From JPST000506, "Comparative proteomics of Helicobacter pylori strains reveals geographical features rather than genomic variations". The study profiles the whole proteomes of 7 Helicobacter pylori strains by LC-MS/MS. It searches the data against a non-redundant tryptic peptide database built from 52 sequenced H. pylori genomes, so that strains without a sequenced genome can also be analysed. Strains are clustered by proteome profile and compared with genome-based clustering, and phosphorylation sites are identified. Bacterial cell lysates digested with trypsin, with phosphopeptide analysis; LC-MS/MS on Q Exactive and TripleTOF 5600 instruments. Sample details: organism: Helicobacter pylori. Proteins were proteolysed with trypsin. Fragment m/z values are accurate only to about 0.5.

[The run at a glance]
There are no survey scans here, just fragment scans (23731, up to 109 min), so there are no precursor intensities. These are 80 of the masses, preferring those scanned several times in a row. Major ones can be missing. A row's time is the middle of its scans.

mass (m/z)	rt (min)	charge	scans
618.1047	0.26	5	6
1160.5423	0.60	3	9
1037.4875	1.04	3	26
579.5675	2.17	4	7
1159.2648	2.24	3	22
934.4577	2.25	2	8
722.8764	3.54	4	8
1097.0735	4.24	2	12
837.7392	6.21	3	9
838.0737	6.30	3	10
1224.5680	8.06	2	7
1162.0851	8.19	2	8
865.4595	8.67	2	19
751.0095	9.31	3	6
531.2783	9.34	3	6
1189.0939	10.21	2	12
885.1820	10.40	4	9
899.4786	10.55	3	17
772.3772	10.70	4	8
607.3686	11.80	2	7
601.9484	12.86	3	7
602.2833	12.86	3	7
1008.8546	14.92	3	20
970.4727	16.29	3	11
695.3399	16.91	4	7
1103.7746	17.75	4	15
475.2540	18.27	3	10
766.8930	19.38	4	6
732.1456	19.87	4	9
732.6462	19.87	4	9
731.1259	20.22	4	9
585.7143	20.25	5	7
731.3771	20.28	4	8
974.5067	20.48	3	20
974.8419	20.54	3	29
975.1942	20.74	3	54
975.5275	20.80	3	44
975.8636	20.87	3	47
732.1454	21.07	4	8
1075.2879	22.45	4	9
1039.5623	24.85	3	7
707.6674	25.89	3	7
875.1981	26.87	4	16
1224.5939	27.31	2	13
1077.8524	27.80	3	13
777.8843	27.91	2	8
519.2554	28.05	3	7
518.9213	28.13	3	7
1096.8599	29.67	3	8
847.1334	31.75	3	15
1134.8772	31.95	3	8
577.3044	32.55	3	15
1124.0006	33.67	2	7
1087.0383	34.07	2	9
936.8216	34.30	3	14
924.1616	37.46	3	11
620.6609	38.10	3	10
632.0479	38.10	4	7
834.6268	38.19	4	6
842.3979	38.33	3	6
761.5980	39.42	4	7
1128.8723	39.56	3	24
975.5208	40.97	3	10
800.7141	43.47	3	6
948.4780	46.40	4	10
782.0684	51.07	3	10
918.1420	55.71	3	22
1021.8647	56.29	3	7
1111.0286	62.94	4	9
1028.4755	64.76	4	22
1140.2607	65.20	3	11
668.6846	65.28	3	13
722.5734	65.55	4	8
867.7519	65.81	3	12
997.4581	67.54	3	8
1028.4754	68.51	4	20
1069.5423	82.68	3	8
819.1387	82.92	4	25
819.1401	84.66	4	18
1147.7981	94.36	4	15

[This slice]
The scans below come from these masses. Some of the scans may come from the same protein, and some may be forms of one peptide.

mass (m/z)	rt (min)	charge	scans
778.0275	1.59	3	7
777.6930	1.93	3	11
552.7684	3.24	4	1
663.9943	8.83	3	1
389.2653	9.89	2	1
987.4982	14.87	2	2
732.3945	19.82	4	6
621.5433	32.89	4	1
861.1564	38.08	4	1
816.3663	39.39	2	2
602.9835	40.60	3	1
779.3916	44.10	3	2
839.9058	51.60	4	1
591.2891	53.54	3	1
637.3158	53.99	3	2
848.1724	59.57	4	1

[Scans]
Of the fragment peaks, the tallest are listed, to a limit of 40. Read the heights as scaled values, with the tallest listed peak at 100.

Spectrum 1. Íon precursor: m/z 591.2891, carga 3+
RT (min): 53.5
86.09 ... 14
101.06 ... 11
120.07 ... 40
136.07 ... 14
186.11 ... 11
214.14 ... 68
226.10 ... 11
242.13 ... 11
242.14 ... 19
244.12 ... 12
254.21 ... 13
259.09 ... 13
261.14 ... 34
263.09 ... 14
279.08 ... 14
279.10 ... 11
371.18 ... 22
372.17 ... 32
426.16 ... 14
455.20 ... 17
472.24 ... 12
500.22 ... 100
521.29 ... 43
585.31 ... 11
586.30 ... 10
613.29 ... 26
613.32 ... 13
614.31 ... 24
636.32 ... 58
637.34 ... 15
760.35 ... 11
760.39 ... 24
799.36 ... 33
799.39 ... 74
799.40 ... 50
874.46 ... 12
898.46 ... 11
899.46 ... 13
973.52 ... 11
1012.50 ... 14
Peak identities:
| m/z | ion |
|---|---|
| 261.14 | y2 +NK |
| 521.29 | y4 +FL |
| 636.32 | y5 +D |
| 799.39 | y6 +Y |
| 898.46 | y7 +V |
| 1012.50 | y8 +N |
| 242.14 | b2 +(cam)-AL |
| 371.18 | b3 +E |
| 186.11 | b3(2+) |
| 500.22 | b4 +E |
| 613.29 | b5 +L |
| 760.39 | b6 +F |
| 874.46 | b7 +N |
| 973.52 | b8 +V |
| 244.12 | y2-17 |
| 101.06 | a1 |
| 214.14 | a2 |
| 472.24 | a4 |
| 86.09 | imm L/I |
| 120.07 | imm F |
| 136.07 | imm Y |
| 637.34 | y5 M+1 |
Shortlist:
  (cam)-ALEELFNVYDFLNK [likely, 75%]
From: Methionine--tRNA ligase (metG, P56127), if the peptide is right

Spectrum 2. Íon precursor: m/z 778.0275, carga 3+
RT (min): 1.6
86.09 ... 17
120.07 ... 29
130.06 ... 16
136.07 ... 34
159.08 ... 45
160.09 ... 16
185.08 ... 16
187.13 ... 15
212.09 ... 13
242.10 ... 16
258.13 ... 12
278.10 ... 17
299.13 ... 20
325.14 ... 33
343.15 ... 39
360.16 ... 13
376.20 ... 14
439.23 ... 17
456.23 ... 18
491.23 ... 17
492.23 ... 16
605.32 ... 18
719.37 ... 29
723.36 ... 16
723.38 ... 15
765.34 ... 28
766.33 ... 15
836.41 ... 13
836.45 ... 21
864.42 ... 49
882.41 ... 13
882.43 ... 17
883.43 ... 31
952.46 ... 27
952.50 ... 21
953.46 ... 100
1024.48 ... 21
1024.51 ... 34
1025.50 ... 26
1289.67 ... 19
Peak identities:
| m/z | ion |
|---|---|
| 376.20 | y3 +TQK |
| 491.23 | y4 +D |
| 719.37 | y6 +N(deam)L |
| 360.16 | y6(2+) |
| 882.43 | y7 +Y |
| 953.46 | y8 +A |
| 1024.51 | y9 +A |
| 765.34 | b8 |
| 130.06 | y1-17 |
| 258.13 | y2-17 |
| 242.10 | b3-18 |
| 343.15 | b4-18 |
| 456.23 | b5-18 |
| 864.42 | y7-18 or b16(2+) |
| 86.09 | imm L/I |
| 120.07 | imm F |
| 136.07 | imm Y |
| 766.33 | b8 M+1 |
| 1025.50 | y9 M+1 |
Shortlist:
  SATTLFGSGWNWAAYN(deam)LDTQK [possible, 60%]
  SATTLFGSGWNWAAYNLDTQ(deam)K [unlikely, 15%]
Localization is not certain.
From: Superoxide dismutase [Fe] (sodB, P43312), if the peptide is right

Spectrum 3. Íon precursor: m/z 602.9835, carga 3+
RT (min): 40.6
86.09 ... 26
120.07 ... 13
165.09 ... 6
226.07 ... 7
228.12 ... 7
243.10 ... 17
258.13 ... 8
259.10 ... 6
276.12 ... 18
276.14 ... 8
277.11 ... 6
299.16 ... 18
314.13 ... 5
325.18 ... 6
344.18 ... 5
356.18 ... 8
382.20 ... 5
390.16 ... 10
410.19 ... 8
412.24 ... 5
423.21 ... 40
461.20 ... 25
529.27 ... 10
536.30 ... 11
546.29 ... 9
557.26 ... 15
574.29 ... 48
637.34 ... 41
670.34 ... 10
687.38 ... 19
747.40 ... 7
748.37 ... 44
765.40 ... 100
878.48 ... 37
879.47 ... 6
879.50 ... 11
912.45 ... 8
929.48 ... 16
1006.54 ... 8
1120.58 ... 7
Peak identities:
| m/z | ion |
|---|---|
| 765.40 | y7 |
| 878.48 | y8 +L |
| 1120.58 | y10 +LE |
| 258.13 | b2 +KE |
| 574.29 | b5 +QTS |
| 687.38 | b6 +I |
| 344.18 | b6(2+) |
| 929.48 | b8 +LE |
| 276.12 | y2-18 |
| 747.40 | y7-18 |
| 557.26 | b5-17 |
| 670.34 | b6-17 |
| 912.45 | b8-17 |
| 546.29 | a5 |
| 748.37 | b14-18(2+) or y7-17 |
| 86.09 | imm L/I |
| 120.07 | imm F |
| 879.47 | y8 M+1 |
Shortlist:
  KEQTSILELPESASFK [probable, 90%]
From: Type III restriction enzyme R protein (HP_1371, O25923)

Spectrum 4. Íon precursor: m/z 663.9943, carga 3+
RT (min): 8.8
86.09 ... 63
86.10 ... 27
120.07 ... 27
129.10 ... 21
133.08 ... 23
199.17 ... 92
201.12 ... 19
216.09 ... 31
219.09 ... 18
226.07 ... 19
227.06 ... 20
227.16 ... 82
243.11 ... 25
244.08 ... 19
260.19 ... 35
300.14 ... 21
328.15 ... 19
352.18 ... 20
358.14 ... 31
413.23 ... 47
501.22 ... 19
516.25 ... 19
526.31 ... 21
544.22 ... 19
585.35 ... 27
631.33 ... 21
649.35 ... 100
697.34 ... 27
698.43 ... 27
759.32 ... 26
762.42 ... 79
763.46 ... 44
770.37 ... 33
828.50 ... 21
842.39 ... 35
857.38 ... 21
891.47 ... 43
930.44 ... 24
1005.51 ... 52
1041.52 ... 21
Peak identities:
| m/z | ion |
|---|---|
| 260.19 | y2 +LK |
| 649.35 | y5 +EM(ox)L |
| 762.42 | y6 +I |
| 891.47 | y7 +E |
| 1005.51 | y8 +N |
| 227.16 | b2 +IL |
| 413.23 | b4 +AD |
| 526.31 | b5 +I |
| 328.15 | b6(2+) +E |
| 770.37 | b7 +D |
| 857.38 | b8 +S |
| 129.10 | y1-18 |
| 243.11 | y2-17 |
| 631.33 | y5-18 |
| 199.17 | a2 |
| 930.44 | y16-17(2+) or y16-18(2+) |
| 86.09 | imm L/I |
| 763.46 | y6 M+1 |
Shortlist:
  ILADIEDSQNEIEM(ox)LLK [confident, 99%]
From: Uncharacterized protein HP_1531 (HP_1531, P64665)

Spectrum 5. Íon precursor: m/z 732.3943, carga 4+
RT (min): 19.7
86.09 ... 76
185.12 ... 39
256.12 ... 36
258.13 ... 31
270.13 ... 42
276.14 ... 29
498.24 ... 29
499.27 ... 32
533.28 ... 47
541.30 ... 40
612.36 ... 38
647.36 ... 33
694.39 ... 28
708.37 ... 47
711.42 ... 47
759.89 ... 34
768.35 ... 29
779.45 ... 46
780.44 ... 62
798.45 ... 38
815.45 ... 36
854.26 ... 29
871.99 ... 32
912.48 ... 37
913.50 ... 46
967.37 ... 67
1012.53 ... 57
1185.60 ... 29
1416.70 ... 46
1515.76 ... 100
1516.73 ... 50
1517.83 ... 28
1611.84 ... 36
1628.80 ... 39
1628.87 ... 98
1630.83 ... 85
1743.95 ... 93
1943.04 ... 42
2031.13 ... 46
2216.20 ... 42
Peak identities:
| m/z | ion |
|---|---|
| 270.13 | y5(2+) |
| 533.28 | y16(3+) |
| 258.13 | b2 +KE |
| 499.27 | b4 +LQ |
| 612.36 | b5 +L |
| 711.42 | b6 +V |
| 2216.20 | b20 |
| 694.39 | b6-17 |
| 1185.60 | b23-17(2+) or b23-18(2+) |
| 86.09 | imm L/I |
Shortlist:
  KELQLVASYPSLFQKTIVAVGGGFSTGK picked at isotope +1 [possible, 40%]
From: ATPase (AM496_05470, A0ABD4B4X6), if the peptide is right

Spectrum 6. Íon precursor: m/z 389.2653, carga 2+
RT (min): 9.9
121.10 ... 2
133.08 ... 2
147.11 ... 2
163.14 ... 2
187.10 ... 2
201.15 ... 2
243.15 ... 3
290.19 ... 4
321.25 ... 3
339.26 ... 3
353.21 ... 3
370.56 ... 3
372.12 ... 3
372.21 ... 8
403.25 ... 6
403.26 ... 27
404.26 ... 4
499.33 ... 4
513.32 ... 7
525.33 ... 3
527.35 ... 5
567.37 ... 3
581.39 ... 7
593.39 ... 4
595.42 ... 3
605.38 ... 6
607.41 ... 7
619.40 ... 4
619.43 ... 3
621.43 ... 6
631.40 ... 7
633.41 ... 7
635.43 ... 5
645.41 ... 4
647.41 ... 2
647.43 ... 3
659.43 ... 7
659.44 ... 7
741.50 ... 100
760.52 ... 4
Peak identities: none made
Shortlist: no confident match

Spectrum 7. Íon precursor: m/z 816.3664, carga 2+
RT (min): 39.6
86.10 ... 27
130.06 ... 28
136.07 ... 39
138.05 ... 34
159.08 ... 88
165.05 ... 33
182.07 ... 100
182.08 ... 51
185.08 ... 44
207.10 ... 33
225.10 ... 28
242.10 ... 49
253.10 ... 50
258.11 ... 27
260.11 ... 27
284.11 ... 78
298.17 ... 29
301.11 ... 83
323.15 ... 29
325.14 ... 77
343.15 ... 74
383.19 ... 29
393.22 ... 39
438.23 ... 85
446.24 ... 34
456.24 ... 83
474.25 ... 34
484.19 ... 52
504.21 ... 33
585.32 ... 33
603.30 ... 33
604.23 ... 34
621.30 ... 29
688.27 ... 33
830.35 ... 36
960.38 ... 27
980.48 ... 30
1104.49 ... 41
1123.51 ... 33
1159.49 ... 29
Peak identities:
| m/z | ion |
|---|---|
| 182.07 | y1 +Y |
| 253.10 | y2 +A |
| 260.11 | b3 +SAT |
| 474.25 | b5 +TL |
| 621.30 | b6 +F |
| 242.10 | b3-18 |
| 343.15 | b4-18 |
| 456.24 | b5-18 |
| 603.30 | b6-18 |
| 1104.49 | b11-18 |
| 446.24 | a5 |
| 86.10 | imm L/I |
| 136.07 | imm Y |
Shortlist:
  SATTLFGSGWNWAAY [probable, 90%]
From: Superoxide dismutase [Fe] (sodB, P43312)

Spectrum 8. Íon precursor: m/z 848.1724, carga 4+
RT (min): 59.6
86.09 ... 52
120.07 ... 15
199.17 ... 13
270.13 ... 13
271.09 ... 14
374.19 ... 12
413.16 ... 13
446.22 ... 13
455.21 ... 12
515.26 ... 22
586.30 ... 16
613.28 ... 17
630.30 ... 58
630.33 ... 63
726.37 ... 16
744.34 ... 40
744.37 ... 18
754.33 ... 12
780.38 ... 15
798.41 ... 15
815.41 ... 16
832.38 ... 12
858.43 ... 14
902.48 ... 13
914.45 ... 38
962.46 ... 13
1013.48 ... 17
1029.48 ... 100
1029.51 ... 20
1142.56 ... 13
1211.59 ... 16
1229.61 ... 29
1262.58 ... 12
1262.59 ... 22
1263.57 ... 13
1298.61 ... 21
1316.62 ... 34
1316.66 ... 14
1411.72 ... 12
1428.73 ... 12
Peak identities:
| m/z | ion |
|---|---|
| 446.22 | y4 |
| 630.33 | y6 +PS |
| 858.43 | y8 +LN(deam) |
| 1229.61 | y12 |
| 1316.62 | y13 +S |
| 744.34 | b7 |
| 815.41 | b8 +A |
| 962.46 | b9 +F |
| 1262.59 | b12 +DQG |
| 780.38 | b15(2+) +IAL |
| 515.26 | y5-18 |
| 613.28 | y6-17 |
| 1211.59 | y12-18 |
| 1298.61 | y13-18 |
| 1411.72 | y14-18 |
| 726.37 | b7-18 |
| 798.41 | b8-17 |
| 1428.73 | b14-18 |
| 199.17 | a2 |
| 86.09 | imm L/I |
| 120.07 | imm F |
| 1263.57 | b12 M+1 |
Shortlist:
  LLSNTQSAFDQGIALSSNIISAVNSLN(deam)PSNNAK [possible, 55%]
  LLSNTQSAFDQGIALSSNIISAVN(deam)SLNPSNNAK [unlikely, 25%]
Localization is not certain.
From: a variant or close relative of Outer membrane protein (EC574_04840, A0A438ZIQ3), if the peptide is right

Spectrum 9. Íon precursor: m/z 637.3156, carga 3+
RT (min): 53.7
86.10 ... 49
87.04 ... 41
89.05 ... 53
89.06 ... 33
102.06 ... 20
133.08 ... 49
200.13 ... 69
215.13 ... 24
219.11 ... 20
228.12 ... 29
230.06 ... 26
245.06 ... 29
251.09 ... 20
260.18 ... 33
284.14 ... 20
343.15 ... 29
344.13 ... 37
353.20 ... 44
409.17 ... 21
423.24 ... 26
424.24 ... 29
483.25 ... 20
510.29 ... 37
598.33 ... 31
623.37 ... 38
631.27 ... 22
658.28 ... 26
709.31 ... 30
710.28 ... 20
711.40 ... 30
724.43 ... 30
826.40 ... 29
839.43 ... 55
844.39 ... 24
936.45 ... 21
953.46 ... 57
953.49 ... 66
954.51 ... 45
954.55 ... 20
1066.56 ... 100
Peak identities:
| m/z | ion |
|---|---|
| 260.18 | y2 +LK |
| 423.24 | y3 +Y |
| 510.29 | y4 +S |
| 623.37 | y5 +I |
| 724.43 | y6 +T |
| 839.43 | y7 +D |
| 953.49 | y8 +N |
| 1066.56 | y9 +I |
| 228.12 | b2 +NL |
| 343.15 | b3 +N(deam) |
| 658.28 | b6 +EVS |
| 844.39 | b8 +SV |
| 936.45 | y8-17 |
| 200.13 | a2 |
| 826.40 | b8-18 or b15(2+) |
| 631.27 | precursor-18(3+) |
| 86.10 | imm L/I |
| 954.51 | y8 M+1 |
Shortlist:
  NLN(deam)EVSSVINDTISYLK [probable, 95%]
From: SabA N-terminal extracellular adhesion domain-containing protein (B0X56_03170, A0ABD6QXU5)

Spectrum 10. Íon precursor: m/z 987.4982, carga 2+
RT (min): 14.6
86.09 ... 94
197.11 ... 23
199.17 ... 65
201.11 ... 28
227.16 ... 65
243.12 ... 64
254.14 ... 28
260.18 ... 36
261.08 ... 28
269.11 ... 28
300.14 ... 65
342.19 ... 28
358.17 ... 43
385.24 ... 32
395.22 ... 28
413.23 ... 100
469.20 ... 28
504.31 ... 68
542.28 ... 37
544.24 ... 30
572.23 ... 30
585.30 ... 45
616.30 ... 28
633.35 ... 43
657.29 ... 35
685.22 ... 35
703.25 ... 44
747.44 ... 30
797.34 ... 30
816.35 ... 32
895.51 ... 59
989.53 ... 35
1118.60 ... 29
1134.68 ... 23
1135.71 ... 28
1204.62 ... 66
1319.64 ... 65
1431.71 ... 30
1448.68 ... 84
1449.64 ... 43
Relative to scan 4, the neutral mass is about 15.98 Da lighter. The peaks in common include scan 4's b2, b4 and y2. Moved by the same mass: scan 4's y5 to 633.35, y8 to 989.53.
Peak identities:
| m/z | ion |
|---|---|
| 260.18 | y2 +LK |
| 504.31 | y4 +ML |
| 633.35 | y5 +E |
| 989.53 | y8 +NEI |
| 1204.62 | y10 +SQ |
| 1319.64 | y11 +D |
| 1448.68 | y12 +E |
| 227.16 | b2 +IL |
| 413.23 | b4 +AD |
| 243.12 | y2-17 |
| 616.30 | y5-17 |
| 395.22 | b4-18 |
| 199.17 | a2 |
| 385.24 | a4 |
| 1449.64 | y12 M+1 |
Shortlist:
  ILADIEDSQNEIEMLLK [confident, 99%]
From: Uncharacterized protein HP_1531 (HP_1531, P64665)

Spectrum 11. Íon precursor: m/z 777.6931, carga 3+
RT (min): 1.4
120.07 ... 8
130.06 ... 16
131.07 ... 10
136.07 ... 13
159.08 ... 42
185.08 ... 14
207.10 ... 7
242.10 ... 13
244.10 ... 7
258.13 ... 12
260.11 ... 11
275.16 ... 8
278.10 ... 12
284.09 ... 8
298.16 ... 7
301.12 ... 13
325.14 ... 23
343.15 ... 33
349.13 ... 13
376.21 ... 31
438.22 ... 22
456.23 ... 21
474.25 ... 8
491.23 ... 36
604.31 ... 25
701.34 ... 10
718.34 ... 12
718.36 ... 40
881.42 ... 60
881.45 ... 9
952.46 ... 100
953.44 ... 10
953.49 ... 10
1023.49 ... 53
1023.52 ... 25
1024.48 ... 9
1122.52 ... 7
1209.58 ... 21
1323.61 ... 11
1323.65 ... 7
Relative to scan 7, the neutral mass is about 699.34 Da heavier. Recurring here: that scan's b3. Shifted by that mass: scan 7's y1 to 881.42 (y7 here), y2 to 952.46 (y8 here).
Peak identities:
| m/z | ion |
|---|---|
| 275.16 | y2 +QK |
| 376.21 | y3 +T |
| 491.23 | y4 +D |
| 604.31 | y5 +L |
| 718.36 | y6 +N |
| 881.42 | y7 +Y |
| 952.46 | y8 +A |
| 1023.49 | y9 +A |
| 1209.58 | y10 +W |
| 1323.61 | y11 +N |
| 260.11 | b3 +SAT |
| 130.06 | y1-17 |
| 258.13 | y2-17 |
| 701.34 | y6-17 |
| 242.10 | b3-18 |
| 343.15 | b4-18 |
| 456.23 | b5-18 |
| 120.07 | imm F |
| 136.07 | imm Y |
| 953.44 | y8 M+1 |
Shortlist:
  SATTLFGSGWNWAAYNLDTQK [confident, 99%]
From: Superoxide dismutase [Fe] (sodB, P43312)

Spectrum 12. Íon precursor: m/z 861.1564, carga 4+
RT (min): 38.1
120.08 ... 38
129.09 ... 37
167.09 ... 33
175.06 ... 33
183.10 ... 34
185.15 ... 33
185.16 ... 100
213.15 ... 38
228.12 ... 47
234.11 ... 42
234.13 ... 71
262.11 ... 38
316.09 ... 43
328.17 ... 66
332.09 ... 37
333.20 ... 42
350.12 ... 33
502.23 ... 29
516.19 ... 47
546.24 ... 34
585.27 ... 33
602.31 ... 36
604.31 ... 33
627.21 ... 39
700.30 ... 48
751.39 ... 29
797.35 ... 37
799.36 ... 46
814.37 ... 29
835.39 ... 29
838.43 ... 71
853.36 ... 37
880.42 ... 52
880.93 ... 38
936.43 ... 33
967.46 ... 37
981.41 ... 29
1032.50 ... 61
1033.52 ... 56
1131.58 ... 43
Peak identities:
| m/z | ion |
|---|---|
| 234.13 | y2 +SK |
| 333.20 | y3 +V |
| 167.09 | y3(2+) |
| 604.31 | y6 +GVD |
| 751.39 | y7 +F |
| 838.43 | y8 +S |
| 1032.50 | y9 +H(cam) |
| 1131.58 | y10 +V |
| 880.42 | y16(2+) |
| 213.15 | b2 +VI |
| 328.17 | b3 +D |
| 546.24 | b5 +MS |
| 853.36 | b8 +SGY |
| 129.09 | y1-18 |
| 835.39 | b8-18 |
| 185.16 | a2 |
| 120.08 | imm F |
Shortlist:
  VIDMSSGYLNLNFVEPSSEDIVH(cam)SFGVDVSK [possible, 40%]
From: Neuraminyllactose-binding hemagglutinin (F7218_05985, A0A7K1P149), if the peptide is right

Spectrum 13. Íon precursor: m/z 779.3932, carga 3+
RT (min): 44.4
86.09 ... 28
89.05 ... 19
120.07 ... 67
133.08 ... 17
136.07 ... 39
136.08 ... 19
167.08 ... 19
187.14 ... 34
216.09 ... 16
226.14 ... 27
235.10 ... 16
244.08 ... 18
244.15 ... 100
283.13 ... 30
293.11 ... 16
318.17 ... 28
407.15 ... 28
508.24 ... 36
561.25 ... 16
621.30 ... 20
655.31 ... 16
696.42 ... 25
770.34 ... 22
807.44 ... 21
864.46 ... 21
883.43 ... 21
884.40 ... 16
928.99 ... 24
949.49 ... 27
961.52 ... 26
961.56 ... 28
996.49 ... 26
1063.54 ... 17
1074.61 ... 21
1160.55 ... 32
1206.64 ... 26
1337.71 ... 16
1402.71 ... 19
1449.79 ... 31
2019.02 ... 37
Peak identities:
| m/z | ion |
|---|---|
| 244.15 | y2 +PK |
| 696.42 | y6 |
| 961.56 | y8 +H(cam)A |
| 1074.61 | y9 +I |
| 1449.79 | y12 +LDF |
| 807.44 | y13(2+) +Y |
| 864.46 | y14(2+) +N |
| 2019.02 | y16 +YE |
| 318.17 | b3 +LGF |
| 226.14 | y2-18 |
| 86.09 | imm L/I |
| 120.07 | imm F |
| 136.07 | imm Y |
Shortlist:
  LGFYENYLDFIH(cam)AELPLPK [unlikely, 35%]
From: Response regulator (EC547_02160, A0AB37V143), if the peptide is right

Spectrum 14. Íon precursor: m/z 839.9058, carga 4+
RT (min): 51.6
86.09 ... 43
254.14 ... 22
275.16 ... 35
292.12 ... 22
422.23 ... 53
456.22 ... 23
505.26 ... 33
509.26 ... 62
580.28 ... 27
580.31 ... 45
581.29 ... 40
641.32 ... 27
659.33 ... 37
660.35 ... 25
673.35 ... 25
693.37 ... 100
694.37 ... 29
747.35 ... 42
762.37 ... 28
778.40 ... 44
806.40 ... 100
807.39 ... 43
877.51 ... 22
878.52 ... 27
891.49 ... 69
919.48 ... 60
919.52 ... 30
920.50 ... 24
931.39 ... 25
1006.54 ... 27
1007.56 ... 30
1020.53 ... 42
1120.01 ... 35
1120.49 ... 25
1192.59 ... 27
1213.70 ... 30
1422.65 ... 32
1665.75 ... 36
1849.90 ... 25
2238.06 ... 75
Peak identities:
| m/z | ion |
|---|---|
| 275.16 | y3 +GAK |
| 422.23 | y4 +F |
| 509.26 | y5 +S |
| 580.31 | y6 +A |
| 693.37 | y7 +I |
| 877.51 | y9 +AL |
| 1006.54 | y10 +E |
| 659.33 | b6 |
| 919.48 | b8 +FI |
| 1020.53 | b9 +T |
| 1192.59 | b11 +GD |
| 1422.65 | b13 +DD |
| 1665.75 | b15 +KD |
| 1849.90 | b17 +LA |
| 2238.06 | b21 |
| 1120.01 | b21(2+) |
| 641.32 | b6-18 |
| 891.49 | a8 |
| 778.40 | a7 or b22-18(3+) |
| 806.40 | b7 or y8 |
| 86.09 | imm L/I |
| 694.37 | y7 M+1 |
Shortlist:
  (cam)-RVSSATFITGDDDKDLASADDIEALIASFGAK [possible, 60%]
From: Protein phosphatase CheZ (cheZ, O24976), if the peptide is right

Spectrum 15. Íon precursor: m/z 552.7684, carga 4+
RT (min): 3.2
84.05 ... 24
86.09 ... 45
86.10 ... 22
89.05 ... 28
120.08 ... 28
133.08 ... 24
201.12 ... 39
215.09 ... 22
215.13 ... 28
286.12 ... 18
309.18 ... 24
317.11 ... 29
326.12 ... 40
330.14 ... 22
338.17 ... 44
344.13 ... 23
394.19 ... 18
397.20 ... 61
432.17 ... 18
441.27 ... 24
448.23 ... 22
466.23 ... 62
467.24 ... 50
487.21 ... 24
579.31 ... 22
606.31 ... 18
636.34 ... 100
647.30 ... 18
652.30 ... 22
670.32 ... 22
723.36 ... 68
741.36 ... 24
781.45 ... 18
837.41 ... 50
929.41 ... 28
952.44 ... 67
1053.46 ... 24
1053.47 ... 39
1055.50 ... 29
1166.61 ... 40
Peak identities:
| m/z | ion |
|---|---|
| 338.17 | y2 +YR |
| 466.23 | y3 +Q |
| 579.31 | y4 +L |
| 636.34 | y5 +G |
| 723.36 | y6 +S |
| 837.41 | y7 +N |
| 952.44 | y8 +D |
| 1053.47 | y9 +T |
| 1166.61 | y10 +I |
| 344.13 | b3 +EVD |
| 670.32 | b7 |
| 741.36 | b8 +A |
| 929.41 | b10 +MG |
| 448.23 | y3-18 |
| 326.12 | b3-18 |
| 652.30 | b7-18 |
| 201.12 | a2 |
| 86.09 | imm L/I |
Shortlist:
  EVDVLGGAMGIITDNSGLQYR [confident, 99%]
From: a variant or close relative of tRNA uridine 5-carboxymethylaminomethyl modification enzyme MnmG (mnmG, Q9ZML9)

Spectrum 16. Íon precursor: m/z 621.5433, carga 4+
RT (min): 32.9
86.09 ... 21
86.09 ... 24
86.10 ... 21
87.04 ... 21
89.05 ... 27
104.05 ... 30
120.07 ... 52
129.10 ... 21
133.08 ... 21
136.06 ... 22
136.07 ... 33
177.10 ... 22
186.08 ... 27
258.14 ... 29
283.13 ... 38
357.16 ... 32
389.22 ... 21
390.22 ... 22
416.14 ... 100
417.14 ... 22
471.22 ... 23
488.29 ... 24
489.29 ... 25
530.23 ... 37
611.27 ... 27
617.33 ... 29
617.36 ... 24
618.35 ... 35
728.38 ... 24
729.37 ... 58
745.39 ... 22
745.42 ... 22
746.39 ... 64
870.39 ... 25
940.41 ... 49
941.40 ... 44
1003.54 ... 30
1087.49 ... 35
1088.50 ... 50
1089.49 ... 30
Peak identities:
| m/z | ion |
|---|---|
| 389.22 | y3 +LEK |
| 488.29 | y4 +V |
| 746.39 | y6 +Q(deam)E |
| 1003.54 | y9 +GSI |
| 416.14 | b3 +YDH |
| 940.41 | b8 |
| 1087.49 | b9 +F |
| 129.10 | y1-18 |
| 258.14 | y2-18 |
| 728.38 | y6-18 |
| 729.37 | y6-17 |
| 86.09 | imm L/I |
| 104.05 | imm M |
| 120.07 | imm F |
| 136.07 | imm Y |
| 417.14 | b3 M+1 |
Shortlist:
  YDHIPENAFYMVGSIQ(deam)EVLEK [unlikely, 25%]
  YDHIPEN(deam)AFYMVGSIQEVLEK [unlikely, 20%]
Localization is not certain.
From: ATP synthase subunit beta (atpD, P55988), if the peptide is right

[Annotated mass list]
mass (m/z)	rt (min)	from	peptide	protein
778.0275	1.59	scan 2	SATTLFGSGWNWAAYN(deam)LDTQK (uncertain)	sodB, if the peptide is right
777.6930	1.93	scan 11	SATTLFGSGWNWAAYNLDTQK	sodB
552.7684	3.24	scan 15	EVDVLGGAMGIITDNSGLQYR	a variant or close relative of mnmG
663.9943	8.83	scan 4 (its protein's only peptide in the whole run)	ILADIEDSQNEIEM(ox)LLK	HP_1531 (rests on one peptide)
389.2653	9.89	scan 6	not assigned	-
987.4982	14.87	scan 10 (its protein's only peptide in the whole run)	ILADIEDSQNEIEMLLK	HP_1531 (rests on one peptide)
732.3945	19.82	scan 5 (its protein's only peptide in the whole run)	KELQLVASYPSLFQKTIVAVGGGFSTGK picked at isotope +1 (only a guess)	ATPase (A0ABD4B4X6), if the peptide is right (rests on one peptide)
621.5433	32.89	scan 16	YDHIPENAFYMVGSIQ(deam)EVLEK (only a guess)	atpD, if the peptide is right
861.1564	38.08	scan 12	VIDMSSGYLNLNFVEPSSEDIVH(cam)SFGVDVSK (only a guess)	Neuraminyllactose-binding hemagglutinin (A0A7K1P149), if the peptide is right
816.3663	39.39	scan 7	SATTLFGSGWNWAAY	sodB
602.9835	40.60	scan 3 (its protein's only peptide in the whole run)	KEQTSILELPESASFK	Type III restriction enzyme R protein (O25923) (rests on one peptide)
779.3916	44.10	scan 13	LGFYENYLDFIH(cam)AELPLPK (only a guess)	Response regulator (A0AB37V143), if the peptide is right
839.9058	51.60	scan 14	(cam)-RVSSATFITGDDDKDLASADDIEALIASFGAK (uncertain)	cheZ, if the peptide is right
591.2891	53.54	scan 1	(cam)-ALEELFNVYDFLNK (uncertain)	metG, if the peptide is right
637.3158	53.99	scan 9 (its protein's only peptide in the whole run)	NLN(deam)EVSSVINDTISYLK	SabA N-terminal extracellular adhesion domain-containing protein (A0ABD6QXU5) (rests on one peptide)
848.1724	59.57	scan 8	LLSNTQSAFDQGIALSSNIISAVNSLN(deam)PSNNAK (uncertain)	a variant or close relative of Outer membrane protein (A0A438ZIQ3), if the peptide is right

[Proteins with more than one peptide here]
- Scans 7 and 11: 2 peptides of Superoxide dismutase [Fe] (sodB, P43312). These scans cover residues 112-132 of its 213 residues. Scan 2 may belong here too.